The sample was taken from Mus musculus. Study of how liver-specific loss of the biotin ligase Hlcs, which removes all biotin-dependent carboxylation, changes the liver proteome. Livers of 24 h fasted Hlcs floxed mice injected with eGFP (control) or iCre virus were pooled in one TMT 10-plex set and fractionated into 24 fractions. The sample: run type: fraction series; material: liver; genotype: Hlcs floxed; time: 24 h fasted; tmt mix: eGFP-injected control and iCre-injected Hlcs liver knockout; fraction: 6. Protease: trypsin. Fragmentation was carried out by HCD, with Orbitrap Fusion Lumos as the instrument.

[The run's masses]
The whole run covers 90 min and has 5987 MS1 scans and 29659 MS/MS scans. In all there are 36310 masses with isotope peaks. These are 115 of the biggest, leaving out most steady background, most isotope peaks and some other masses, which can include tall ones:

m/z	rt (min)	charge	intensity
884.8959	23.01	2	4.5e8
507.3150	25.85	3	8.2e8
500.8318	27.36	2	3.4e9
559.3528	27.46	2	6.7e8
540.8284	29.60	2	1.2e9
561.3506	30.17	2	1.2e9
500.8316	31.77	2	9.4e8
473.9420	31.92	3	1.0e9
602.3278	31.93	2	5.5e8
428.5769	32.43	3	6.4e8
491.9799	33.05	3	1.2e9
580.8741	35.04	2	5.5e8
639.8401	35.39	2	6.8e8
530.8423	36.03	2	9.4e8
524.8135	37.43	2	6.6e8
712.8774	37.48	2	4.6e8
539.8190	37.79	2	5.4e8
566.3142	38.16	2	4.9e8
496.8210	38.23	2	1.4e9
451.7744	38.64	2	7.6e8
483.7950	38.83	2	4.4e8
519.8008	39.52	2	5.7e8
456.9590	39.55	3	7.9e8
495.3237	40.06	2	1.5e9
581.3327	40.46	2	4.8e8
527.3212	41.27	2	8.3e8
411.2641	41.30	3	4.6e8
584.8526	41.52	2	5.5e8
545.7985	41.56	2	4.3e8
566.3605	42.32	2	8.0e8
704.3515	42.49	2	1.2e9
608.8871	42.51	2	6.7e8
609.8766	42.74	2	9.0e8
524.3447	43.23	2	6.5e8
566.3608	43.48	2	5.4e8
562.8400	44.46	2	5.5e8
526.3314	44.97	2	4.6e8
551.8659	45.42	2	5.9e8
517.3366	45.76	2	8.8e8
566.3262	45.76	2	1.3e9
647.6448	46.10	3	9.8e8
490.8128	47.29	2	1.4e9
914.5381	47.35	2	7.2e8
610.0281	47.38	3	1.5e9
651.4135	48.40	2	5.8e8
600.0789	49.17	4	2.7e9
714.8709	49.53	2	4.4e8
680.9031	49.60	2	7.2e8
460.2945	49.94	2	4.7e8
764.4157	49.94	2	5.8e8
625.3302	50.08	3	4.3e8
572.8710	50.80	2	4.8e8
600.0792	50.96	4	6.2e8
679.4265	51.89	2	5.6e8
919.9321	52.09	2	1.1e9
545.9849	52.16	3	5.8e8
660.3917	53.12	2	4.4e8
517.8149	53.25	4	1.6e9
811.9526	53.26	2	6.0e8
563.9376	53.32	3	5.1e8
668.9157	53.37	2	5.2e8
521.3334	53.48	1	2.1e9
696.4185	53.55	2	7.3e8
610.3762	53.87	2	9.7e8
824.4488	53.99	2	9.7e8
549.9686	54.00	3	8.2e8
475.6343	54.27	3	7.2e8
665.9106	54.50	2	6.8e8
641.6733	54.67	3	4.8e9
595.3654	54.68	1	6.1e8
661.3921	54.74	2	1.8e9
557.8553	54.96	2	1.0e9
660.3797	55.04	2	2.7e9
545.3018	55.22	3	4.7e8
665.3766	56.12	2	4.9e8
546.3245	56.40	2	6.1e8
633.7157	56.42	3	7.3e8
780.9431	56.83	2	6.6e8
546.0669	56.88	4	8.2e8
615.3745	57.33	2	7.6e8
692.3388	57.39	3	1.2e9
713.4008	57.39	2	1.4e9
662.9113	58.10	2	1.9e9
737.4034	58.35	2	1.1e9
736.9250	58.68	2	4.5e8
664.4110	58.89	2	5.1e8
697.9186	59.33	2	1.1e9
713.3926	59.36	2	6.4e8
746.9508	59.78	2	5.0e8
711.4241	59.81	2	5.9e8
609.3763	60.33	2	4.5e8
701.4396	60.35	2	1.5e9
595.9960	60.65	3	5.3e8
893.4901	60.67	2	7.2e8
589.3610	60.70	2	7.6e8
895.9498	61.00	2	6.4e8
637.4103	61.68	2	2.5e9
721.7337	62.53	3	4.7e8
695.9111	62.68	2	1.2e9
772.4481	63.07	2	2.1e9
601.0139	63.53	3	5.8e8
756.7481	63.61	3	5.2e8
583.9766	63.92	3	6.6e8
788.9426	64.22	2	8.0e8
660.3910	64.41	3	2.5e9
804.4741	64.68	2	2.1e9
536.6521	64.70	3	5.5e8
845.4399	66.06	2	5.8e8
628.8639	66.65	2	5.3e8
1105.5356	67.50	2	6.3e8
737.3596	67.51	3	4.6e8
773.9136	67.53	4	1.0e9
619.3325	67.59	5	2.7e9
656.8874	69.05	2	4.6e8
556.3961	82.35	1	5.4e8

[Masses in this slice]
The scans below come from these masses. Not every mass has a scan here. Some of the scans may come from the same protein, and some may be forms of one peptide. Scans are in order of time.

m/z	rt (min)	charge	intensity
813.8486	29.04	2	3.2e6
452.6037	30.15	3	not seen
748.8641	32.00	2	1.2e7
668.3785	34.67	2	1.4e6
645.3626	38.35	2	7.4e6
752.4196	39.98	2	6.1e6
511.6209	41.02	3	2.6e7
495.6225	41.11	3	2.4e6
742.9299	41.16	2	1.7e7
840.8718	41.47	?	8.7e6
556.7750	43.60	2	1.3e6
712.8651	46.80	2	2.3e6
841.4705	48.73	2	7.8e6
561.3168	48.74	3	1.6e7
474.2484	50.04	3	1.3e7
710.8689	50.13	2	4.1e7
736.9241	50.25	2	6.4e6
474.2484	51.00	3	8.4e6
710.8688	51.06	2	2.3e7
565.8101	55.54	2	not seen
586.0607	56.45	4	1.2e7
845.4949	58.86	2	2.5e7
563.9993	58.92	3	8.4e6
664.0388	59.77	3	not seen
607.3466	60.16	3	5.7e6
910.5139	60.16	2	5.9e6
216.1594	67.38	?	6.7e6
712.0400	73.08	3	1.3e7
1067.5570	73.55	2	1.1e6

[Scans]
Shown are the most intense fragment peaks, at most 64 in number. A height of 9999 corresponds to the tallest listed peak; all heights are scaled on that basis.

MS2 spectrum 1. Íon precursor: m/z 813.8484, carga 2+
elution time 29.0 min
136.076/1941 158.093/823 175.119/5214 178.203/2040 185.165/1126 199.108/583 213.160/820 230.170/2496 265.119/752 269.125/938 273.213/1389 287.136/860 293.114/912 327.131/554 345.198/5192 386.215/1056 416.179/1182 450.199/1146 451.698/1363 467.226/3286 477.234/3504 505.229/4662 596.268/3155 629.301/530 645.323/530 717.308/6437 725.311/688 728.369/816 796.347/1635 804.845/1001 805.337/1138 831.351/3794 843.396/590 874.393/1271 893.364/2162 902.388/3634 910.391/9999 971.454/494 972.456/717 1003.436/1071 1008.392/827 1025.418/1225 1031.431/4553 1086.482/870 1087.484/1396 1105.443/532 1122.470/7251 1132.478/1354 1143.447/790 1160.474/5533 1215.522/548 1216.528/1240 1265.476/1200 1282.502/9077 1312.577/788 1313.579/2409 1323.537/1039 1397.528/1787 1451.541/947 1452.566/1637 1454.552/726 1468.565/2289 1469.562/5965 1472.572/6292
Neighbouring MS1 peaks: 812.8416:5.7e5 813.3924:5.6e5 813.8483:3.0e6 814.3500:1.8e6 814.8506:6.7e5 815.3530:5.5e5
Potential peptides:
- [TMT6plex]-DC[Carbamidomethyl]PDNAEEYER	99%
From: Cytoplasmic FMR1-interacting protein 1 (Cyfip1, Q7TMB8)
Annotation: 136.076 (immonium Y) | 158.093 (y1-NH3) | 175.119 (y1) | 230.170 (intact tag) | 265.119 (int EY-CO) | 287.136 (y2-NH3) | 293.114 (int EY) | 327.131 (int PDN) | 345.198 (b1) | 450.199 (y3-NH3) | 467.226 (y3) | 477.234 (a2) | 505.229 (b2) | 596.268 (y4) | 717.308 (b4) | 725.311 (y5) | 796.347 (y6) | 804.845 (precursor-H2O^2) | 805.337 (precursor-NH3^2) | 831.351 (b5) | 874.393 (a6) | 893.364 (y7-NH3) | 902.388 (b6) | 910.391 (y7) | 1003.436 (a7) | 1008.392 (y8-NH3) | 1025.418 (y8) | 1031.431 (b7) | 1105.443 (y9-NH3) | 1122.470 (y9) | 1132.478 (a8) | 1143.447 (b8-NH3) | 1160.474 (b8) | 1265.476 (y10-NH3) | 1282.502 (y10) | 1323.537 (b9)

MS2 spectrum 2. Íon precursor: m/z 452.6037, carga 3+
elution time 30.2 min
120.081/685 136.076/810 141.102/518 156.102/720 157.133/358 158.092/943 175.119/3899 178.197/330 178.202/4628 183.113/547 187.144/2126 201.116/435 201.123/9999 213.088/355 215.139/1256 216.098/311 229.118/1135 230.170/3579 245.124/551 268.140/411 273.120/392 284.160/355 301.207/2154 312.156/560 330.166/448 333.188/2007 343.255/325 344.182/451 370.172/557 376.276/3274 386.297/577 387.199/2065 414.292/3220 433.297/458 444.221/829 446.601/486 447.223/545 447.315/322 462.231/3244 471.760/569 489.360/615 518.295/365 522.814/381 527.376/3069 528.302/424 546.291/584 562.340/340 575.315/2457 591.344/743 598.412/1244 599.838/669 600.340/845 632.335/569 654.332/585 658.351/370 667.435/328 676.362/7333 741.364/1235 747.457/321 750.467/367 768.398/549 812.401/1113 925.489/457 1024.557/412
Potential peptides:
- [TMT6plex]-AILASQRPDR	99%
From: Spatacsin (Spg11, Q3UHA3)
Annotation: 158.092 (y1-NH3) | 175.119 (y1) | 230.170 (intact tag) | 273.120 (y2-NH3) | 301.207 (b1) | 370.172 (y3-NH3) | 386.297 (a2) | 387.199 (y3) | 414.292 (b2) | 446.601 (precursor-H2O^3) | 471.760 (y8^2) | 527.376 (b3) | 528.302 (y9^2) | 591.344 (b9^2) | 598.412 (b4) | 654.332 (y5-NH3) | 667.435 (b5-H2O) | 741.364 (y6-NH3) | 812.401 (y7-NH3) | 925.489 (y8-NH3)

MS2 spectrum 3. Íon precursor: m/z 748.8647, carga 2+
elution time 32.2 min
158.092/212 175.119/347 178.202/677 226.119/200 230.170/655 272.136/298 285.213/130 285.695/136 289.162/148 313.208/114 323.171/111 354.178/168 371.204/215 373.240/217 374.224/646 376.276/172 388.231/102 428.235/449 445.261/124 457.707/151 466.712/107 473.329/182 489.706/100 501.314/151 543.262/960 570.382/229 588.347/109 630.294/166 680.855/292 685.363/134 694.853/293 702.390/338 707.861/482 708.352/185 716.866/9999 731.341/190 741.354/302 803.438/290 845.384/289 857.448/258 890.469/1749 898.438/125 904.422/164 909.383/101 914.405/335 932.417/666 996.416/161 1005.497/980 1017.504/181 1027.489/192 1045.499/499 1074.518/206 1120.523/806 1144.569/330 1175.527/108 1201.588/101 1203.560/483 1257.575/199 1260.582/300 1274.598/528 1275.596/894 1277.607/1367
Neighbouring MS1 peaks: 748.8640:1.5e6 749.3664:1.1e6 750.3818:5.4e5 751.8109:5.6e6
Potential peptides:
- [TMT6plex]-M[Oxidation]DDSTNSLVGGR	99%
From: Starch-binding domain-containing protein 1 (Stbd1, Q8C7E7)
Annotation: 158.092 (y1-NH3) | 175.119 (y1) | 230.170 (intact tag) | 272.136 (y3-NH3) | 289.162 (y3) | 371.204 (y4-NH3) | 388.231 (y4) | 428.235 (b2-CH4SO) | 501.314 (y5) | 543.262 (b3-CH4SO) | 588.347 (y6) | 630.294 (b4-CH4SO) | 685.363 (y7-NH3) | 702.390 (y7) | 716.866 (precursor-CH4SO^2) | 731.341 (b5-CH4SO) | 803.438 (y8) | 845.384 (b6-CH4SO) | 890.469 (y9) | 909.383 (b6) | 932.417 (b7-CH4SO) | 996.416 (b7) | 1005.497 (y10) | 1045.499 (b8-CH4SO) | 1120.523 (y11) | 1144.569 (b9-CH4SO) | 1201.588 (b10-CH4SO)

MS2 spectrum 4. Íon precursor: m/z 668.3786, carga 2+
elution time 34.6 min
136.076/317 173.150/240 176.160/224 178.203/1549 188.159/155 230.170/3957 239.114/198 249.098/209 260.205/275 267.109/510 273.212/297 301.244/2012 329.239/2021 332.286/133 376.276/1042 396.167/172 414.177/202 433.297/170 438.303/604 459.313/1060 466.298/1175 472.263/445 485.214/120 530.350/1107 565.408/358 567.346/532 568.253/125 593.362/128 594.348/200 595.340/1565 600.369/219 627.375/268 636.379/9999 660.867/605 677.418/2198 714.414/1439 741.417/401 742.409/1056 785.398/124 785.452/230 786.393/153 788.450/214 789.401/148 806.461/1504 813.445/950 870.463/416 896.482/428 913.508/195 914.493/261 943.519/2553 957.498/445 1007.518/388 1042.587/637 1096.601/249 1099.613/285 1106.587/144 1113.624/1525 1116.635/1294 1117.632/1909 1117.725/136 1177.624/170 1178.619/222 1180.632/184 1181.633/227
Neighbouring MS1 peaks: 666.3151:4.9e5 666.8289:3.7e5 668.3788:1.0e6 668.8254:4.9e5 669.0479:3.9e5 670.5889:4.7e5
Potential peptides:
- [TMT6plex]-VHEFAM[Oxidation]K[TMT6plex]	99%
From: Probable imidazolonepropionase (Amdhd1, Q9DBA8)
Annotation: 230.170 (intact tag) | 301.244 (a1) | 329.239 (b1) | 376.276 (y1) | 396.167 (int HEF-H2O) | 414.177 (int HEF) | 438.303 (a2) | 459.313 (y2-CH4SO) | 466.298 (b2) | 485.214 (int HEFA) | 530.350 (y3-CH4SO) | 567.346 (a3) | 594.348 (y3) | 595.340 (b3) | 636.379 (precursor-CH4SO^2) | 677.418 (y4-CH4SO) | 714.414 (a4) | 741.417 (y4) | 742.409 (b4) | 785.452 (a5) | 806.461 (y5-CH4SO) | 813.445 (b5) | 870.463 (y5) | 896.482 (b6-CH4SO) | 943.519 (y6-CH4SO) | 1007.518 (y6)

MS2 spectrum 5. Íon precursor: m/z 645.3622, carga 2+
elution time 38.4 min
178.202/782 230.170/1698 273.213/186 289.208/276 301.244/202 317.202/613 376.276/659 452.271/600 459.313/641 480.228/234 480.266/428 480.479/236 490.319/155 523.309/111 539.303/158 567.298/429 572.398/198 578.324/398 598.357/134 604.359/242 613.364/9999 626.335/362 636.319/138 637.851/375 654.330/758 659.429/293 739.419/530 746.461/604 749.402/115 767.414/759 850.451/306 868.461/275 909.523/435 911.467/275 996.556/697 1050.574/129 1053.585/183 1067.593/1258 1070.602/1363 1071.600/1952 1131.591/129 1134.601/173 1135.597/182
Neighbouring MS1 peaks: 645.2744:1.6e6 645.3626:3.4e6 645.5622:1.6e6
Potential peptides:
- [TMT6plex]-SYSSLM[Oxidation]K[TMT6plex]	80%
- [TMT6plex]-SSYSLM[Oxidation]K[TMT6plex]	15%
Different peptides fit this precursor.
From: Coiled-coil domain-containing protein 25 (Ccdc25, Q78PG9), if the peptide is right
Annotation for the leading candidate: 230.170 (intact tag) | 289.208 (a1) | 317.202 (b1) | 376.276 (y1) | 452.271 (a2) | 459.313 (y2-CH4SO) | 480.266 (b2) | 523.309 (y2) | 539.303 (a3) | 567.298 (b3) | 572.398 (y3-CH4SO) | 613.364 (precursor-CH4SO^2) | 626.335 (a4) | 636.319 (b4-H2O) | 654.330 (b4) | 659.429 (y4-CH4SO) | 739.419 (a5) | 746.461 (y5-CH4SO) | 749.402 (b5-H2O) | 767.414 (b5) | 850.451 (b6-CH4SO) | 909.523 (y6-CH4SO)

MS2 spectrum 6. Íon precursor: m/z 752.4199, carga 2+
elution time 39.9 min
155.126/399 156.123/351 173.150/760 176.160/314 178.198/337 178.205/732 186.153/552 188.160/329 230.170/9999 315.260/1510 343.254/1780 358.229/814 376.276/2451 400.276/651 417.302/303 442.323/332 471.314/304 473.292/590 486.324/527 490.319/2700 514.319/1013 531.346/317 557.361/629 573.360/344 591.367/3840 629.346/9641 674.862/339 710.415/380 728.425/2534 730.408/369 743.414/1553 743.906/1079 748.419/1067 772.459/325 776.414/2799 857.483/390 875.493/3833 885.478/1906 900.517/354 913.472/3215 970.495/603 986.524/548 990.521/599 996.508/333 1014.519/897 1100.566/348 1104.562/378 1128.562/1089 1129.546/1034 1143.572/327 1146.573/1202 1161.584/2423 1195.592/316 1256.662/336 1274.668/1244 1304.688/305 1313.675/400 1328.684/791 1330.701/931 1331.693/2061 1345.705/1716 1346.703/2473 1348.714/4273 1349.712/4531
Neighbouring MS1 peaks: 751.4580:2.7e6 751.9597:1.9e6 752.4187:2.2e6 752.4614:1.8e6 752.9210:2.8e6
Potential peptides:
- [TMT6plex]-LGNDFHTNK[TMT6plex]	99%
From: Small ribosomal subunit protein eS17 (Rps17, P63276)
Annotation: 230.170 (intact tag) | 315.260 (a1) | 343.254 (b1) | 376.276 (y1) | 400.276 (b2) | 473.292 (y2-NH3) | 486.324 (a3) | 490.319 (y2) | 514.319 (b3) | 573.360 (y3-H2O) | 591.367 (y3) | 629.346 (b4) | 710.415 (y4-H2O) | 728.425 (y4) | 743.414 (precursor-H2O^2) | 743.906 (precursor-NH3^2) | 748.419 (a5) | 776.414 (b5) | 857.483 (y5-H2O) | 875.493 (y5) | 885.478 (a6) | 913.472 (b6) | 986.524 (a7) | 990.521 (y6) | 996.508 (b7-H2O) | 1014.519 (b7) | 1100.566 (a8) | 1104.562 (y7) | 1128.562 (b8) | 1143.572 (y8-H2O) | 1161.584 (y8)

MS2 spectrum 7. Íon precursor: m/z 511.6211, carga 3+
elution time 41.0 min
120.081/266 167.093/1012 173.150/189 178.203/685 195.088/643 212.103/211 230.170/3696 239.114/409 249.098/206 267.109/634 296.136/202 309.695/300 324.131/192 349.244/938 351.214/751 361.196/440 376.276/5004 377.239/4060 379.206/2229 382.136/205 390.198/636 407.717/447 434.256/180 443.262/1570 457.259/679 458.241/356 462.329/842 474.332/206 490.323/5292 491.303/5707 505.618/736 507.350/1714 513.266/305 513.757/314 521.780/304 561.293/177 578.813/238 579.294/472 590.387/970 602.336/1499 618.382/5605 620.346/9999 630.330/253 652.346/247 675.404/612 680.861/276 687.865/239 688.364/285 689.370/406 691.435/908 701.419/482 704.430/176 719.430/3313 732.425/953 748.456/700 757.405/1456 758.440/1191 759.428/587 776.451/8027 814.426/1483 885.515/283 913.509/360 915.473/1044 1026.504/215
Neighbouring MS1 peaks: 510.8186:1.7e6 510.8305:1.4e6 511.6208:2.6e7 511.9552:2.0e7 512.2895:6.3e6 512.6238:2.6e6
Potential peptides:
- [TMT6plex]-FLQTGHEDK[TMT6plex]	99%
From: Starch-binding domain-containing protein 1 (Stbd1, Q8C7E7)
Annotation: 120.081 (immonium F) | 167.093 (int GH-CO) | 195.088 (int GH) | 230.170 (intact tag) | 239.114 (int HE-CO) | 249.098 (int HE-H2O) | 267.109 (int HE) | 296.136 (int TGH) | 324.131 (int GHE) | 349.244 (a1) | 376.276 (y1) | 377.239 (b1) | 379.206 (y4^2) | 382.136 (int HED) | 407.717 (y5^2) | 457.259 (b6^2) | 458.241 (y6^2) | 462.329 (a2) | 490.323 (b2) | 491.303 (y2) | 505.618 (precursor-H2O^3) | 513.266 (b7-NH3^2) | 513.757 (y7-NH3^2) | 521.780 (b7^2) | 578.813 (y8^2) | 579.294 (b8^2) | 590.387 (a3) | 602.336 (y3-H2O) | 618.382 (b3) | 620.346 (y3) | 691.435 (a4) | 701.419 (b4-H2O) | 719.430 (b4) | 748.456 (a5) | 757.405 (y4) | 758.440 (b5-H2O) | 759.428 (b5-NH3) | 776.451 (b5) | 814.426 (y5) | 885.515 (a6) | 913.509 (b6) | 915.473 (y6) | 1026.504 (y7-NH3)

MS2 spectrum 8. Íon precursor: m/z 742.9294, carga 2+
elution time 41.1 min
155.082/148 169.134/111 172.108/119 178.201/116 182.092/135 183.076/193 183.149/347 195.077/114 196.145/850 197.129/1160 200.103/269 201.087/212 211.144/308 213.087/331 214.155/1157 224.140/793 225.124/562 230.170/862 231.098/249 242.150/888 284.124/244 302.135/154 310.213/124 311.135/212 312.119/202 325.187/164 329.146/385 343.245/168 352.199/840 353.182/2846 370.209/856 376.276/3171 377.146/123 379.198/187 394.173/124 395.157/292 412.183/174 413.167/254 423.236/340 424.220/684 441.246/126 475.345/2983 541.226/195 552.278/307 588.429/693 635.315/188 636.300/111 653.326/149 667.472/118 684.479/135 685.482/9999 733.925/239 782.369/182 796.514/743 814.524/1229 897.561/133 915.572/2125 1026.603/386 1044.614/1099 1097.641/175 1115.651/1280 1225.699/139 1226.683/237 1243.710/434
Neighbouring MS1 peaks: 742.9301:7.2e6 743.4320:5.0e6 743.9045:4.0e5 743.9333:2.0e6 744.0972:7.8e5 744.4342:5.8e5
Potential peptides:
- QLQAETEPIVK[TMT6plex]	99%
From: Eukaryotic translation initiation factor 3 subunit E (Eif3e, P60229)
Annotation: 172.108 (int QA-CO) | 183.076 (int AE-H2O) | 183.149 (int PI-CO) | 200.103 (int QA) | 201.087 (int AE) | 211.144 (int PI) | 213.087 (int ET-H2O) | 214.155 (a2) | 224.140 (b2-H2O) | 225.124 (b2-NH3) | 230.170 (intact tag) | 231.098 (int ET) | 242.150 (b2) | 284.124 (int AET-H2O) | 302.135 (int AET) | 310.213 (int PIV) | 311.135 (int QAE-H2O) | 329.146 (int QAE) | 352.199 (b3-H2O) | 353.182 (b3-NH3) | 370.209 (b3) | 376.276 (y1) | 423.236 (b4-H2O) | 424.220 (b4-NH3) | 441.246 (b4) | 475.345 (y2) | 552.278 (b5-H2O) | 588.429 (y3) | 653.326 (b6-H2O) | 667.472 (y4-H2O) | 685.482 (y4) | 733.925 (precursor-H2O^2) | 782.369 (b7-H2O) | 796.514 (y5-H2O) | 814.524 (y5) | 897.561 (y6-H2O) | 915.572 (y6) | 1026.603 (y7-H2O) | 1044.614 (y7) | 1097.641 (y8-H2O) | 1115.651 (y8) | 1225.699 (y9-H2O) | 1226.683 (y9-NH3) | 1243.710 (y9)

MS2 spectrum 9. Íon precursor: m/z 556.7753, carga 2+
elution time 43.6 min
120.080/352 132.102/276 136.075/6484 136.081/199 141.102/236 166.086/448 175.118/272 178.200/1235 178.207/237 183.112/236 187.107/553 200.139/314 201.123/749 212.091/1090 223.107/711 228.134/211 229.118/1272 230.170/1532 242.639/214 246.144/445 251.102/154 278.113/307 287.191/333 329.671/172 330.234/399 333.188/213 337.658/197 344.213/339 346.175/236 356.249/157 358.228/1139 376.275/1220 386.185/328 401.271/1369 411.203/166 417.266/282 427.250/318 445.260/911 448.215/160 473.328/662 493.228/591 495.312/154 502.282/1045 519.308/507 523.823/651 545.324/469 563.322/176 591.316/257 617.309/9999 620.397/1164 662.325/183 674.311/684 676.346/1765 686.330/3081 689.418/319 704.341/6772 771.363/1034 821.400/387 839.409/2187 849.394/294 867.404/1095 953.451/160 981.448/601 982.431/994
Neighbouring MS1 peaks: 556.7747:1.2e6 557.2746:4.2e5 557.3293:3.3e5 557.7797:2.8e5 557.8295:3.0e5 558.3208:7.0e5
Potential peptides:
- [TMT6plex]-GGTGDSYNL	99%
From: Cathepsin Z (Ctsz, Q9WUU7)
Annotation: 132.102 (y1) | 136.075 (immonium Y) | 223.107 (int SY-CO) | 228.134 (y2-H2O) | 229.118 (y2-NH3) | 230.170 (intact tag) | 246.144 (y2) | 251.102 (int SY) | 278.113 (int YN) | 287.191 (b1) | 344.213 (b2) | 417.266 (a3) | 427.250 (b3-H2O) | 445.260 (b3) | 502.282 (b4) | 617.309 (b5) | 676.346 (a6) | 686.330 (b6-H2O) | 704.341 (b6) | 839.409 (a7) | 849.394 (b7-H2O) | 867.404 (b7) | 953.451 (a8) | 981.448 (b8)

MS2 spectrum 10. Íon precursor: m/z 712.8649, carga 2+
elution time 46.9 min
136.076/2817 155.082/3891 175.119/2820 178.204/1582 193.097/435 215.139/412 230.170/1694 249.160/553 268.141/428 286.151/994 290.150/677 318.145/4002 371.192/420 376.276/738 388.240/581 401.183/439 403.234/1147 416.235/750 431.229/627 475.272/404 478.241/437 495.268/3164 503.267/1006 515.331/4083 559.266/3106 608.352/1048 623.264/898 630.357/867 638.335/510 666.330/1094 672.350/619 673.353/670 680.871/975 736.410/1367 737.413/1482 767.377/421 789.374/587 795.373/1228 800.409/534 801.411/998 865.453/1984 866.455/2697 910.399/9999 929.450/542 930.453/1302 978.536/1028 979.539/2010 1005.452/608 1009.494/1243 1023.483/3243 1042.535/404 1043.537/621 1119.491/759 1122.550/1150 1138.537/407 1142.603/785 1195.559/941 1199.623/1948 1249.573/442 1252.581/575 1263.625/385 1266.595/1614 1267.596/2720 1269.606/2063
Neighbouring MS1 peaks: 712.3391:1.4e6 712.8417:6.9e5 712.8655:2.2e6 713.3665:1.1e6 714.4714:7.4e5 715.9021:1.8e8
Potential peptides:
- [TMT6plex]-GESYEDLVQR	99%
From: 6-phosphofructo-2-kinase/fructose-2,6-bisphosphatase 1 (Pfkfb1, P70266) (or a close relative)
Annotation: 136.076 (immonium Y) | 175.119 (y1) | 230.170 (intact tag) | 286.151 (y2-NH3) | 388.240 (a2) | 416.235 (b2) | 475.272 (a3) | 503.267 (b3) | 515.331 (y4) | 630.357 (y5) | 638.335 (a4) | 666.330 (b4) | 767.377 (a5) | 795.373 (b5) | 910.399 (b6) | 1009.494 (y8) | 1023.483 (b7) | 1122.550 (b8) | 1138.537 (y9)

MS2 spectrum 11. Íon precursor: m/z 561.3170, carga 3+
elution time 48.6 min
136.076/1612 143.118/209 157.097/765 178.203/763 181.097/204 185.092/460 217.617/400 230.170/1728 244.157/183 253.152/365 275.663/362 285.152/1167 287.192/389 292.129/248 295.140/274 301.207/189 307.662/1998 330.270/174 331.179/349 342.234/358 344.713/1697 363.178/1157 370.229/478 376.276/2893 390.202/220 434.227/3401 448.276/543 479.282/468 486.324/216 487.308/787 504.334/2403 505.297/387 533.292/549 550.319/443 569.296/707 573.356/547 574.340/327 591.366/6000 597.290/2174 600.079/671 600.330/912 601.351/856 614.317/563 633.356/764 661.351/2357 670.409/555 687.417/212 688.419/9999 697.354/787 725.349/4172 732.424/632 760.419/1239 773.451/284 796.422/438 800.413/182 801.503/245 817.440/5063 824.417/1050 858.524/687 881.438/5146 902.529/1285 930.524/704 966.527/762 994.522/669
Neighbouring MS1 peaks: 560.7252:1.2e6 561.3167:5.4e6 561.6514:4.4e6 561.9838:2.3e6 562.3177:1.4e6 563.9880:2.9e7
Potential peptides:
- [TMT6plex]-GM[Oxidation]YQVGLPSQK[TMT6plex]	99%
From: UDP-N-acetylhexosamine pyrophosphorylase-like protein 1 (Uap1l1, Q3TW96)
Annotation: 136.076 (immonium Y) | 157.097 (int VG) | 185.092 (int PS) | 230.170 (intact tag) | 244.157 (y2-NH3^2) | 287.192 (b1) | 292.129 (int YQ) | 344.713 (y4^2) | 370.229 (b2-CH4SO) | 376.276 (y1) | 434.227 (b2) | 486.324 (y2-H2O) | 487.308 (y2-NH3) | 504.334 (y2) | 533.292 (b3-CH4SO) | 569.296 (a3) | 573.356 (y3-H2O) | 574.340 (y3-NH3) | 591.366 (y3) | 597.290 (b3) | 661.351 (b4-CH4SO) | 670.409 (y4-H2O) | 688.419 (y4) | 697.354 (a4) | 725.349 (b4) | 760.419 (b5-CH4SO) | 796.422 (a5) | 801.503 (y5) | 817.440 (b6-CH4SO) | 824.417 (b5) | 858.524 (y6) | 881.438 (b6) | 930.524 (b7-CH4SO) | 966.527 (a7) | 994.522 (b7)

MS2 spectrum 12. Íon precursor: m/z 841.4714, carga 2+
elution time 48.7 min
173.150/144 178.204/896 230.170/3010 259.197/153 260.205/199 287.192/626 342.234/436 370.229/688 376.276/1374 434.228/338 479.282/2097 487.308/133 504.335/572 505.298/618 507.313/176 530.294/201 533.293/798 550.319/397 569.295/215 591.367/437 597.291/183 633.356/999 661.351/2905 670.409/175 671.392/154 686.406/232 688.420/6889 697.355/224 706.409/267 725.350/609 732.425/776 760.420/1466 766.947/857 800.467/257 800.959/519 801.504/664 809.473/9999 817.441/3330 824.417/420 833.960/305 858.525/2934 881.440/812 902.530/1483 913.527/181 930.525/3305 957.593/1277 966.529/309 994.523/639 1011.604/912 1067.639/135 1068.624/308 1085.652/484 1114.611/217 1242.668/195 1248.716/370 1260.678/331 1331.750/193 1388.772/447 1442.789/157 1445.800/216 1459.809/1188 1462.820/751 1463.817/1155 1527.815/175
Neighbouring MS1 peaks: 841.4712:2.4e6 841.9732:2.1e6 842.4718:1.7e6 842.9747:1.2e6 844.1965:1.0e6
The same neutral mass as scan 11, in a different charge state and at about the same time. The peaks in common include scan 11's b6, b7, y1, y2, y3, y4, y5 and y6.
Potential peptides:
- [TMT6plex]-GM[Oxidation]YQVGLPSQK[TMT6plex]	99%
From: UDP-N-acetylhexosamine pyrophosphorylase-like protein 1 (Uap1l1, Q3TW96)
Annotation: 230.170 (intact tag) | 259.197 (a1) | 287.192 (b1) | 370.229 (b2-CH4SO) | 376.276 (y1) | 434.228 (b2) | 487.308 (y2-NH3) | 504.335 (y2) | 533.293 (b3-CH4SO) | 569.295 (a3) | 591.367 (y3) | 597.291 (b3) | 661.351 (b4-CH4SO) | 670.409 (y4-H2O) | 671.392 (y4-NH3) | 688.420 (y4) | 697.355 (a4) | 725.350 (b4) | 760.420 (b5-CH4SO) | 801.504 (y5) | 809.473 (precursor-CH4SO^2) | 817.441 (b6-CH4SO) | 824.417 (b5) | 858.525 (y6) | 881.440 (b6) | 930.525 (b7-CH4SO) | 957.593 (y7) | 966.529 (a7) | 994.523 (b7) | 1067.639 (y8-H2O) | 1068.624 (y8-NH3) | 1085.652 (y8) | 1114.611 (b9-CH4SO) | 1242.668 (b10-CH4SO) | 1248.716 (y9) | 1331.750 (y10-CH4SO)

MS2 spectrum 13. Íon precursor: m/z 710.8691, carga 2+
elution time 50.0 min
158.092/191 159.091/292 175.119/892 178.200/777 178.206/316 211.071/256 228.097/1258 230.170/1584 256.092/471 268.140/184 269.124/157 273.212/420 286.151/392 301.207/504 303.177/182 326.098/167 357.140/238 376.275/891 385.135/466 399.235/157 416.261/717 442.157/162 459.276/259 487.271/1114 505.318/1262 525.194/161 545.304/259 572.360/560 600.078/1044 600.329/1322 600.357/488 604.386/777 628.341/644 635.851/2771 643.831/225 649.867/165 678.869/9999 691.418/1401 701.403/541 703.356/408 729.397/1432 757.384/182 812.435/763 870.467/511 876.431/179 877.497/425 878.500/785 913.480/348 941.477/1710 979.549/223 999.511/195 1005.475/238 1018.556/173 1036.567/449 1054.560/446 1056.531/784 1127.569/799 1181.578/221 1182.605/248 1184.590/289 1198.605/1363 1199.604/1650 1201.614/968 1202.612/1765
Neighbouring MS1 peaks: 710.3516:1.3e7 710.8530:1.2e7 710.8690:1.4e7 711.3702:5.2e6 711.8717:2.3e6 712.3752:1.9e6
Potential peptides:
- [TMT6plex]-AGEIEM[Oxidation]ELQR	90%
From: Alanine aminotransferase 2 (Gpt2, Q8BGT5)
Annotation: 158.092 (y1-NH3) | 175.119 (y1) | 230.170 (intact tag) | 273.212 (a1) | 286.151 (y2-NH3) | 301.207 (b1) | 303.177 (y2) | 399.235 (y3-NH3) | 416.261 (y3) | 459.276 (a3) | 487.271 (b3) | 545.304 (y4) | 572.360 (a4) | 600.357 (b4) | 628.341 (y5-CH4SO) | 678.869 (precursor-CH4SO^2) | 701.403 (a5) | 729.397 (b5) | 757.384 (y6-CH4SO) | 812.435 (b6-CH4SO) | 870.467 (y7-CH4SO) | 876.431 (b6) | 941.477 (b7-CH4SO) | 999.511 (y8-CH4SO) | 1005.475 (b7) | 1054.560 (b8-CH4SO) | 1056.531 (y9-CH4SO)

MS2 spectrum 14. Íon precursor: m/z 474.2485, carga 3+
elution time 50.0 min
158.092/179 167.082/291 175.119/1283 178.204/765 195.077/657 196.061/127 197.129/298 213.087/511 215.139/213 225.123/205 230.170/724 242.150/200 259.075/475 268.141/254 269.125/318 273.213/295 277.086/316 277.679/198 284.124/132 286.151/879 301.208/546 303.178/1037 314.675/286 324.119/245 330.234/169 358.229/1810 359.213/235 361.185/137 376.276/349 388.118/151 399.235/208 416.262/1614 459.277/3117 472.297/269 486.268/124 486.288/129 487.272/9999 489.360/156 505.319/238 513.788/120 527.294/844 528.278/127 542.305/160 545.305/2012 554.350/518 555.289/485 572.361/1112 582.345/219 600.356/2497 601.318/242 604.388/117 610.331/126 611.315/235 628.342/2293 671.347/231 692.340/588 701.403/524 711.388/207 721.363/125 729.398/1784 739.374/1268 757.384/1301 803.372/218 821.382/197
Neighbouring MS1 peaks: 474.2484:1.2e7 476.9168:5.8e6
The same neutral mass as scan 13, in a different charge state and at about the same time. Recurring here: scan 13's b1, b3, b4, b5, y1, y2, y3 and y4.
Potential peptides:
- [TMT6plex]-AGEIEM[Oxidation]ELQR	99%
From: Alanine aminotransferase 2 (Gpt2, Q8BGT5)
Annotation: 158.092 (y1-NH3) | 175.119 (y1) | 230.170 (intact tag) | 242.150 (int LQ) | 259.075 (int EM[Oxidation]-H2O) | 273.213 (a1) | 277.086 (int EM[Oxidation]) | 286.151 (y2-NH3) | 301.208 (b1) | 303.178 (y2) | 330.234 (a2) | 358.229 (b2) | 399.235 (y3-NH3) | 416.262 (y3) | 459.277 (a3) | 487.272 (b3) | 527.294 (y4-H2O) | 528.278 (y4-NH3) | 545.305 (y4) | 572.361 (a4) | 582.345 (b4-H2O) | 600.356 (b4) | 628.342 (y5-CH4SO) | 692.340 (y5) | 701.403 (a5) | 711.388 (b5-H2O) | 729.398 (b5) | 757.384 (y6-CH4SO) | 803.372 (y6-H2O) | 821.382 (y6)

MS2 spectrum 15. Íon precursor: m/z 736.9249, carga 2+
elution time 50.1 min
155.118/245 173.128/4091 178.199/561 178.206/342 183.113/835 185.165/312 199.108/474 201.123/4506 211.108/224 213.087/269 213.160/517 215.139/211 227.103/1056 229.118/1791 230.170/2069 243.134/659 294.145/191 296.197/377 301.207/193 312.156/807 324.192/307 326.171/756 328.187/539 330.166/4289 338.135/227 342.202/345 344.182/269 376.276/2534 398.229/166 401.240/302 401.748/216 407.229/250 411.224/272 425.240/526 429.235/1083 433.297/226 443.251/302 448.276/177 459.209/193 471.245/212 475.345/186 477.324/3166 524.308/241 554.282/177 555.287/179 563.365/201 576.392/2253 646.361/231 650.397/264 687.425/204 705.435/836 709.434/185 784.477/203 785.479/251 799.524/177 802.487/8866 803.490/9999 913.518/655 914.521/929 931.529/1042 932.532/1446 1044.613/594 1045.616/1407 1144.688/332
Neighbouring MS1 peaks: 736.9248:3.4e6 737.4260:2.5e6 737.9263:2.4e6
Potential peptides:
- TVEVLEPEVTK[TMT6plex]	99%
From: Cytoplasmic FMR1-interacting protein 1 (Cyfip1, Q7TMB8) (or a close relative)
Annotation: 173.128 (a2) | 183.113 (b2-H2O) | 185.165 (int VL-CO) | 199.108 (int EP-CO) | 201.123 (b2) | 211.108 (int VE-H2O) | 213.160 (int VL) | 215.139 (int LE-CO) | 227.103 (int EP) | 229.118 (int VE) | 230.170 (intact tag) | 243.134 (int LE) | 312.156 (b3-H2O) | 324.192 (int EVL-H2O) | 326.171 (int PEV) | 328.187 (int VEV) | 330.166 (b3) | 342.202 (int EVL) | 376.276 (y1) | 401.240 (a4) | 401.748 (y5^2) | 411.224 (b4-H2O) | 429.235 (b4) | 471.245 (int EVLE) | 477.324 (y2) | 524.308 (b5-H2O) | 576.392 (y3) | 687.425 (y4-H2O) | 705.435 (y4) | 784.477 (y5-H2O) | 802.487 (y5) | 913.518 (y6-H2O) | 931.529 (y6) | 1044.613 (y7)

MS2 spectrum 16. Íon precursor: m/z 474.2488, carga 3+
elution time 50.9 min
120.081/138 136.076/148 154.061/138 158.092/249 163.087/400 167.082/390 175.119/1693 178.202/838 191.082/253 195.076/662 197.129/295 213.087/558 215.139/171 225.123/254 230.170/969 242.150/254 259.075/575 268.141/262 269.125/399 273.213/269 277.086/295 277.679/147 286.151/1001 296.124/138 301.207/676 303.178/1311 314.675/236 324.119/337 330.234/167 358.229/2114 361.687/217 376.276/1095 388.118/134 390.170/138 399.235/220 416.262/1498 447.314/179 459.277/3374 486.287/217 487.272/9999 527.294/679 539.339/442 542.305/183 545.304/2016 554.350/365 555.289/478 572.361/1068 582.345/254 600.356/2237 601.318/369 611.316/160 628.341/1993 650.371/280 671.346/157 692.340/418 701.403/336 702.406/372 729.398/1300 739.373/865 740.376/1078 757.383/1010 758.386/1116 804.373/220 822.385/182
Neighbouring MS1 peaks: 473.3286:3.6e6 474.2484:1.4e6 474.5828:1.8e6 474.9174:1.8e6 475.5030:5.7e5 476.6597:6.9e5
Same precursor as scan 14. Recurring here: that scan's b3, b4, b5, y1, y2, y3, y4 and y5.
Potential peptides:
- [TMT6plex]-AGEIEM[Oxidation]ELQR	99%
From: Alanine aminotransferase 2 (Gpt2, Q8BGT5)
Annotation: 158.092 (y1-NH3) | 175.119 (y1) | 230.170 (intact tag) | 242.150 (int LQ) | 259.075 (int EM[Oxidation]-H2O) | 273.213 (a1) | 277.086 (int EM[Oxidation]) | 286.151 (y2-NH3) | 301.207 (b1) | 303.178 (y2) | 330.234 (a2) | 358.229 (b2) | 390.170 (int IEM[Oxidation]) | 399.235 (y3-NH3) | 416.262 (y3) | 459.277 (a3) | 487.272 (b3) | 527.294 (y4-H2O) | 545.304 (y4) | 572.361 (a4) | 582.345 (b4-H2O) | 600.356 (b4) | 628.341 (y5-CH4SO) | 692.340 (y5) | 701.403 (a5) | 729.398 (b5) | 757.383 (y6-CH4SO)

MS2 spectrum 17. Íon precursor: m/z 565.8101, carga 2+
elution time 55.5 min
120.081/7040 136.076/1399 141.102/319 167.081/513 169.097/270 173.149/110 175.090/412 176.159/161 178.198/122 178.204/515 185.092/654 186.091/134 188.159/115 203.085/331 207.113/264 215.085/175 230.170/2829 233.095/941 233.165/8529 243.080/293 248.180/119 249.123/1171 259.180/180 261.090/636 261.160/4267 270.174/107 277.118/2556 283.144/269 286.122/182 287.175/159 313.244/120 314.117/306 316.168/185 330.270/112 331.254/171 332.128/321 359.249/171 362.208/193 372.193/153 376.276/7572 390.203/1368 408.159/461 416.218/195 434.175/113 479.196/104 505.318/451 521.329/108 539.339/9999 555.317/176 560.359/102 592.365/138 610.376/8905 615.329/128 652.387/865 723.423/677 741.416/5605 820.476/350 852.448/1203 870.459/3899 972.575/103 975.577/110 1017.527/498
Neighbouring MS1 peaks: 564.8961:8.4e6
Potential peptides:
- LFEMAYK[TMT6plex]	99%
From: Stress-70 protein, mitochondrial (Hspa9, P38647)
Annotation: 120.081 (immonium F) | 136.076 (immonium Y) | 175.090 (int MA-CO) | 203.085 (int MA) | 230.170 (intact tag) | 233.095 (int EM-CO) | 233.165 (a2) | 243.080 (int EM-H2O) | 249.123 (int FE-CO) | 261.090 (int EM) | 261.160 (b2) | 277.118 (int FE) | 314.117 (int EMA-H2O) | 332.128 (int EMA) | 359.249 (y1-NH3) | 362.208 (a3) | 372.193 (b3-H2O) | 376.276 (y1) | 390.203 (b3) | 408.159 (int FEM) | 479.196 (int FEMA) | 521.329 (y2-H2O) | 539.339 (y2) | 592.365 (y3-H2O) | 610.376 (y3) | 741.416 (y4) | 852.448 (y5-H2O) | 870.459 (y5) | 1017.527 (y6)

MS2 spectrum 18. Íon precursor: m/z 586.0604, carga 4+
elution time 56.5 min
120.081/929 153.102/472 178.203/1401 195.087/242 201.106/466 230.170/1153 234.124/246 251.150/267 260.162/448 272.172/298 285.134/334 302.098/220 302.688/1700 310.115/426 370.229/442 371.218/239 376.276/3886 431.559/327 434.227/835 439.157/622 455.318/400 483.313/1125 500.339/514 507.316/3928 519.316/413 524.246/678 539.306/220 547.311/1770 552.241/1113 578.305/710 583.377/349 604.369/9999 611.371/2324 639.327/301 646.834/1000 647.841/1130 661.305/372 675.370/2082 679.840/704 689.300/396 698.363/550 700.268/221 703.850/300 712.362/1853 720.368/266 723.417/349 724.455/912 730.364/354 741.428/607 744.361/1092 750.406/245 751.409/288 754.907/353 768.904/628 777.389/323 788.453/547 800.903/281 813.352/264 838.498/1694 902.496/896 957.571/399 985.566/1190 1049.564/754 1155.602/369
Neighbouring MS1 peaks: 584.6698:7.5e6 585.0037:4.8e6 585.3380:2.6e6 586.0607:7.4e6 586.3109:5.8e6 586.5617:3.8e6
Potential peptides:
- [TMT6plex]-M[Oxidation]GLQINFHGDELHPMK[TMT6plex]	99%
From: Probable imidazolonepropionase (Amdhd1, Q9DBA8)
Annotation: 120.081 (immonium F) | 195.087 (int HG) | 230.170 (intact tag) | 251.150 (int LH) | 285.134 (int FH) | 302.098 (int GDE) | 302.688 (y3^2) | 310.115 (int HGD) | 370.229 (b2-CH4SO) | 371.218 (y4^2) | 376.276 (y1) | 431.559 (y9^3) | 434.227 (b2) | 439.157 (int HGDE) | 483.313 (b3-CH4SO) | 507.316 (y2) | 519.316 (a3) | 547.311 (b3) | 578.305 (y8^2) | 604.369 (y3) | 611.371 (b4-CH4SO) | 646.834 (y9^2) | 675.370 (b4) | 679.840 (b10^2) | 720.368 (y10^2) | 723.417 (y4-H2O) | 724.455 (b5-CH4SO) | 741.428 (y4) | 744.361 (b11^2) | 777.389 (y11^2) | 788.453 (b5) | 800.903 (b12^2) | 838.498 (b6-CH4SO) | 902.496 (b6) | 985.566 (b7-CH4SO) | 1049.564 (b7) | 1155.602 (y8)

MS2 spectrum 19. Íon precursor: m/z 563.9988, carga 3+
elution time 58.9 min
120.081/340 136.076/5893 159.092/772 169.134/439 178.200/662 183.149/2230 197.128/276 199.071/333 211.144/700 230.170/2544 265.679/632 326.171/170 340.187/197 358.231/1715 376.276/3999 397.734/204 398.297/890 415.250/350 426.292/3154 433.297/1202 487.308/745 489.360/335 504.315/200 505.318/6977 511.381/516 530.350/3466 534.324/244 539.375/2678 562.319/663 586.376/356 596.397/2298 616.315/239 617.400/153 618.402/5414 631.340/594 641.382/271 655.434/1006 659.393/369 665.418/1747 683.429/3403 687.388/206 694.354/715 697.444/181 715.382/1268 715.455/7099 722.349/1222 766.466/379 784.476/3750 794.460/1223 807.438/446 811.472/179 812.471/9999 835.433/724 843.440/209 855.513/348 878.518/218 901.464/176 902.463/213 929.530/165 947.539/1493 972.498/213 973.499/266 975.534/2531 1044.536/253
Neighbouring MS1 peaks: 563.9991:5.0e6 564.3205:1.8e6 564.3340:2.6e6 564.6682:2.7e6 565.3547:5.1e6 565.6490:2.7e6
Potential peptides:
- [TMT6plex]-PVIGSEYPLEK[TMT6plex]	99%
From: Quinone oxidoreductase (Cryz, P47199)
Annotation: 136.076 (immonium Y) | 183.149 (int PL-CO) | 211.144 (int PL) | 230.170 (intact tag) | 340.187 (int PLE) | 358.231 (y4^2) | 376.276 (y1) | 398.297 (a2) | 426.292 (b2) | 487.308 (y2-H2O) | 505.318 (y2) | 511.381 (a3) | 539.375 (b3) | 596.397 (b4) | 618.402 (y3) | 655.434 (a5) | 665.418 (b5-H2O) | 683.429 (b5) | 697.444 (y4-H2O) | 715.455 (y4) | 784.476 (a6) | 794.460 (b6-H2O) | 812.471 (b6) | 878.518 (y5) | 947.539 (a7) | 975.534 (b7)

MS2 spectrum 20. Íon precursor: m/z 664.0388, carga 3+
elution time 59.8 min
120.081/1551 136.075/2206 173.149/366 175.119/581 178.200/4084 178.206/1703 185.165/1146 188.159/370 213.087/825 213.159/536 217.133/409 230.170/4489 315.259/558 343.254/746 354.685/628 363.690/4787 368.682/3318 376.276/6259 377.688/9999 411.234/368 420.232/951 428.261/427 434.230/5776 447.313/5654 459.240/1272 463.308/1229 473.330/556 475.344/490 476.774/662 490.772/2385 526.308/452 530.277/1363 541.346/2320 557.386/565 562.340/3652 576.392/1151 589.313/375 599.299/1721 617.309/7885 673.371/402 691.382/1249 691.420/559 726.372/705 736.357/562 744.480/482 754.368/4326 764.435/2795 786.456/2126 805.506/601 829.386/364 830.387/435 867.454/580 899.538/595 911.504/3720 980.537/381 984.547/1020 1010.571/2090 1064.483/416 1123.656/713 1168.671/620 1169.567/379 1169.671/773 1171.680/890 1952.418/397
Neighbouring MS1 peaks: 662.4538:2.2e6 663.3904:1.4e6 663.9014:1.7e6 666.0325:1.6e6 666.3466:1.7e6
Potential peptides:
- [TMT6plex]-NDASHLLVFTTDAK[TMT6plex]	99%
From: Integrin beta-3 (Itgb3, O54890)
Annotation: 120.081 (immonium F) | 185.165 (int LV-CO) | 213.159 (int LV) | 230.170 (intact tag) | 368.682 (b5-H2O^2) | 376.276 (y1) | 377.688 (b5^2) | 434.230 (b6^2) | 447.313 (y2) | 459.240 (b2) | 490.772 (b7^2) | 530.277 (b3) | 562.340 (y3) | 589.313 (a4) | 599.299 (b4-H2O) | 617.309 (b4) | 726.372 (a5) | 736.357 (b5-H2O) | 754.368 (b5) | 764.435 (y5) | 867.454 (b6) | 911.504 (y6) | 980.537 (b7) | 1010.571 (y7) | 1123.656 (y8)

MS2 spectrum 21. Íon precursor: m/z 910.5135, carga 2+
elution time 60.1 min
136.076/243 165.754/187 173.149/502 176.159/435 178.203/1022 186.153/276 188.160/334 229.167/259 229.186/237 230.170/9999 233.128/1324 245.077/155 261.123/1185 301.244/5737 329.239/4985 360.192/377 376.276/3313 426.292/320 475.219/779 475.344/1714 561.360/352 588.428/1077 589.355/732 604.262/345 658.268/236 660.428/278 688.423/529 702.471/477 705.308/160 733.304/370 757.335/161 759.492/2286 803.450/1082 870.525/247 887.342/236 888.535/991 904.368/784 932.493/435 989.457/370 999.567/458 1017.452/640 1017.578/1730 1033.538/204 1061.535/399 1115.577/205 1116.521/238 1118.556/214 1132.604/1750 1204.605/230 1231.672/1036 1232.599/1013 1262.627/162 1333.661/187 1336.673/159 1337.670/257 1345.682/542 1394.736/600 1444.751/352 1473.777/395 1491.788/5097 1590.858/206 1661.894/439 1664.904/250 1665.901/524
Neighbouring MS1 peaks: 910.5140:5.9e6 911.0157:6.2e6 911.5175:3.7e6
Potential peptides:
- [TMT6plex]-VPYVDEEGNLVK[TMT6plex]	99%
From: UDP-N-acetylhexosamine pyrophosphorylase-like protein 1 (Uap1l1, Q3TW96)
Annotation: 136.076 (immonium Y) | 230.170 (intact tag) | 233.128 (int PY-CO) | 245.077 (int DE) | 261.123 (int PY) | 301.244 (a1) | 329.239 (b1) | 360.192 (int PYV) | 376.276 (y1) | 426.292 (b2) | 475.219 (int PYVD) | 475.344 (y2) | 561.360 (a3) | 588.428 (y3) | 589.355 (b3) | 604.262 (int PYVDE) | 660.428 (a4) | 688.423 (b4) | 702.471 (y4) | 733.304 (int PYVDEE) | 759.492 (y5) | 803.450 (b5) | 870.525 (y6-H2O) | 888.535 (y6) | 932.493 (b6) | 999.567 (y7-H2O) | 1017.578 (y7) | 1033.538 (a7) | 1061.535 (b7) | 1115.577 (y8-NH3) | 1118.556 (b8) | 1132.604 (y8) | 1204.605 (a9) | 1231.672 (y9) | 1232.599 (b9) | 1345.682 (b10) | 1394.736 (y10) | 1444.751 (b11) | 1473.777 (y11-H2O) | 1491.788 (y11)

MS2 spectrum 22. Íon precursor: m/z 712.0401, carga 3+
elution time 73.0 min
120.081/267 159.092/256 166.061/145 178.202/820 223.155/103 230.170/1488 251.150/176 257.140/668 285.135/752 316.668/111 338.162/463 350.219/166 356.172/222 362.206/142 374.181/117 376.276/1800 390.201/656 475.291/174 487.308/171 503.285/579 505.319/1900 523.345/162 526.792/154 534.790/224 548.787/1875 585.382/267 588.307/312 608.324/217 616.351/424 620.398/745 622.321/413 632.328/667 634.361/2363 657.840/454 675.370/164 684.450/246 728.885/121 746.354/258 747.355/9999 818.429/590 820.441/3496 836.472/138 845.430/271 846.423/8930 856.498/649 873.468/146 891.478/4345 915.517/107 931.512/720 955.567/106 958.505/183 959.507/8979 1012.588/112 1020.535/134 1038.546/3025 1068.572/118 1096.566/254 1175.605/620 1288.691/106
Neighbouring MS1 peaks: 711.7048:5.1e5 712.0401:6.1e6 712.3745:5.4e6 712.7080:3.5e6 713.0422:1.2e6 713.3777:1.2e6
Potential peptides:
- [TMT6plex]-C[Carbamidomethyl]IEDVIHFAWEEK[TMT6plex]	99%
From: Alanine aminotransferase 2 (Gpt2, Q8BGT5)
Annotation: 120.081 (immonium F) | 159.092 (immonium W) | 223.155 (int IH-CO) | 230.170 (intact tag) | 251.150 (int IH) | 257.140 (int HF-CO) | 285.135 (int HF) | 350.219 (int VIH) | 356.172 (int HFA) | 362.206 (a1) | 376.276 (y1) | 390.201 (b1) | 475.291 (a2) | 487.308 (y2-H2O) | 503.285 (b2) | 505.319 (y2) | 548.787 (b7^2) | 588.307 (y7^2) | 616.351 (y3-H2O) | 622.321 (b8^2) | 632.328 (b3) | 634.361 (y3) | 657.840 (b9^2) | 747.355 (b4) | 818.429 (a5) | 820.441 (y4) | 846.423 (b5) | 873.468 (y5-H2O) | 891.478 (y5) | 931.512 (a6) | 959.507 (b6) | 1020.535 (y6-H2O) | 1038.546 (y6) | 1068.572 (a7) | 1096.566 (b7) | 1175.605 (y7) | 1288.691 (y8)
Probable second peptide in the scan: [TMT6plex]-EILVGDVGATITDPFK[TMT6plex] (3+), giving 523.345 (y2) | 585.382 (b3) | 620.398 (y3) | 684.450 (b4) | 836.472 (y5) | 856.498 (b6) | 955.567 (b7) | 1012.588 (b8)

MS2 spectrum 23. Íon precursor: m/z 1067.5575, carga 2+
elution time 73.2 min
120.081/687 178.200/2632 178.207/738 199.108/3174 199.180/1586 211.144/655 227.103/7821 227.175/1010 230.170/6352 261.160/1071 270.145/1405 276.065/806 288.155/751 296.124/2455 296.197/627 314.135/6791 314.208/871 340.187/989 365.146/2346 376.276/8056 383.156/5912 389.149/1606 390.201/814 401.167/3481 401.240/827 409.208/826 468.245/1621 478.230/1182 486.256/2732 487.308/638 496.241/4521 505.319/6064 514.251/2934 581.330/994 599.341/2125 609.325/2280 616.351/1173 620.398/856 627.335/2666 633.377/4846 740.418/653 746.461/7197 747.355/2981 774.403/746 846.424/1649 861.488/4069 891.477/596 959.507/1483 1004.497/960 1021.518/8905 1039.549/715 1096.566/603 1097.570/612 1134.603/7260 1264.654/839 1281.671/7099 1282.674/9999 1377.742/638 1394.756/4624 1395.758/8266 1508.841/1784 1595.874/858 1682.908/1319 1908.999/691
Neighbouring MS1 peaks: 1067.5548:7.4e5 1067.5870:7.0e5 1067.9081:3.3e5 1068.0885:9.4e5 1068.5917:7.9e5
The same neutral mass as scan 22, in a different charge state and at about the same time. Shared peaks include scan 22's b1, b4, b5, b6, b7, y1, y2 and y5.
Potential peptides:
- [TMT6plex]-C[Carbamidomethyl]IEDVIHFAWEEK[TMT6plex]	99%
From: Alanine aminotransferase 2 (Gpt2, Q8BGT5)
Annotation: 120.081 (immonium F) | 230.170 (intact tag) | 376.276 (y1) | 390.201 (b1) | 487.308 (y2-H2O) | 505.319 (y2) | 616.351 (y3-H2O) | 747.355 (b4) | 846.424 (b5) | 891.477 (y5) | 959.507 (b6) | 1021.518 (y6-NH3) | 1096.566 (b7) | 1097.570 (b7+i)

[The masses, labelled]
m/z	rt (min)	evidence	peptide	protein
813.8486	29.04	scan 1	[TMT6plex]-DC[Carbamidomethyl]PDNAEEYER	Cyfip1
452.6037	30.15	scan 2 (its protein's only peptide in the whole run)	[TMT6plex]-AILASQRPDR	Spg11 (rests on one peptide)
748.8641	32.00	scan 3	[TMT6plex]-M[Oxidation]DDSTNSLVGGR	Stbd1
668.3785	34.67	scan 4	[TMT6plex]-VHEFAM[Oxidation]K[TMT6plex]	Amdhd1
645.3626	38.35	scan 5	[TMT6plex]-SYSSLM[Oxidation]K[TMT6plex] (uncertain)	Ccdc25, if the peptide is right
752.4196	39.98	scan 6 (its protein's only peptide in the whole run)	[TMT6plex]-LGNDFHTNK[TMT6plex]	Rps17 (rests on one peptide)
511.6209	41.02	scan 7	[TMT6plex]-FLQTGHEDK[TMT6plex]	Stbd1
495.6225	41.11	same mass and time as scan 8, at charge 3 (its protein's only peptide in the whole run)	QLQAETEPIVK[TMT6plex]	Eif3e (rests on one peptide)
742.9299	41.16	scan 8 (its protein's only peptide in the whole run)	QLQAETEPIVK[TMT6plex]	Eif3e (rests on one peptide)
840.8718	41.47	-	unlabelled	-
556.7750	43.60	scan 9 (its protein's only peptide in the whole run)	[TMT6plex]-GGTGDSYNL	Ctsz (rests on one peptide)
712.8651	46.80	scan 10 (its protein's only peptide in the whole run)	[TMT6plex]-GESYEDLVQR	Pfkfb1 (or a close relative) (rests on one peptide)
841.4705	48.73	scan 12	[TMT6plex]-GM[Oxidation]YQVGLPSQK[TMT6plex]	Uap1l1
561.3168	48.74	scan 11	[TMT6plex]-GM[Oxidation]YQVGLPSQK[TMT6plex]	Uap1l1
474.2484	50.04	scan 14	[TMT6plex]-AGEIEM[Oxidation]ELQR	Gpt2
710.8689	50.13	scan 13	[TMT6plex]-AGEIEM[Oxidation]ELQR	Gpt2
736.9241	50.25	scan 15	TVEVLEPEVTK[TMT6plex]	Cyfip1 (or a close relative)
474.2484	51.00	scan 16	[TMT6plex]-AGEIEM[Oxidation]ELQR	Gpt2
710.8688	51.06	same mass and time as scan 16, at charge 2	[TMT6plex]-AGEIEM[Oxidation]ELQR	Gpt2
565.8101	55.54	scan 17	LFEMAYK[TMT6plex]	Hspa9
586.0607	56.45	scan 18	[TMT6plex]-M[Oxidation]GLQINFHGDELHPMK[TMT6plex]	Amdhd1
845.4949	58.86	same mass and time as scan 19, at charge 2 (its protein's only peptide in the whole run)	[TMT6plex]-PVIGSEYPLEK[TMT6plex]	Cryz (rests on one peptide)
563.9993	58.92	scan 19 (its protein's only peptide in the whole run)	[TMT6plex]-PVIGSEYPLEK[TMT6plex]	Cryz (rests on one peptide)
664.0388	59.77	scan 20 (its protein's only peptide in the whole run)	[TMT6plex]-NDASHLLVFTTDAK[TMT6plex]	Itgb3 (rests on one peptide)
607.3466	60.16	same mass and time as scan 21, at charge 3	[TMT6plex]-VPYVDEEGNLVK[TMT6plex]	Uap1l1
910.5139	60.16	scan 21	[TMT6plex]-VPYVDEEGNLVK[TMT6plex]	Uap1l1
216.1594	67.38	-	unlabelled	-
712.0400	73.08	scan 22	[TMT6plex]-C[Carbamidomethyl]IEDVIHFAWEEK[TMT6plex]	Gpt2
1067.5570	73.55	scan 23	[TMT6plex]-C[Carbamidomethyl]IEDVIHFAWEEK[TMT6plex]	Gpt2

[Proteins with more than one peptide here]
- Scans 1 and 15: 2 peptides of Cytoplasmic FMR1-interacting protein 1 (Cyfip1, Q7TMB8). These scans cover residues 111-121 and 427-437 of its 1253 residues. 1 of the peptides could also come from a close relative.
- Scans 3 and 7: 2 peptides of Starch-binding domain-containing protein 1 (Stbd1, Q8C7E7). These scans cover residues 217-228 and 321-329 of its 338 residues.
- Scans 4 and 18: 2 peptides of Probable imidazolonepropionase (Amdhd1, Q9DBA8). These scans cover residues 97-103 and 253-268 of its 426 residues.
- Scans 11, 12 and 21: 2 peptides of UDP-N-acetylhexosamine pyrophosphorylase-like protein 1 (Uap1l1, Q3TW96). These scans cover residues 126-136 and 361-372 of its 507 residues.
- Scans 13, 14, 16, 22 and 23: 2 peptides of Alanine aminotransferase 2 (Gpt2, Q8BGT5). These scans cover residues 72-81 and 280-292 of its 522 residues.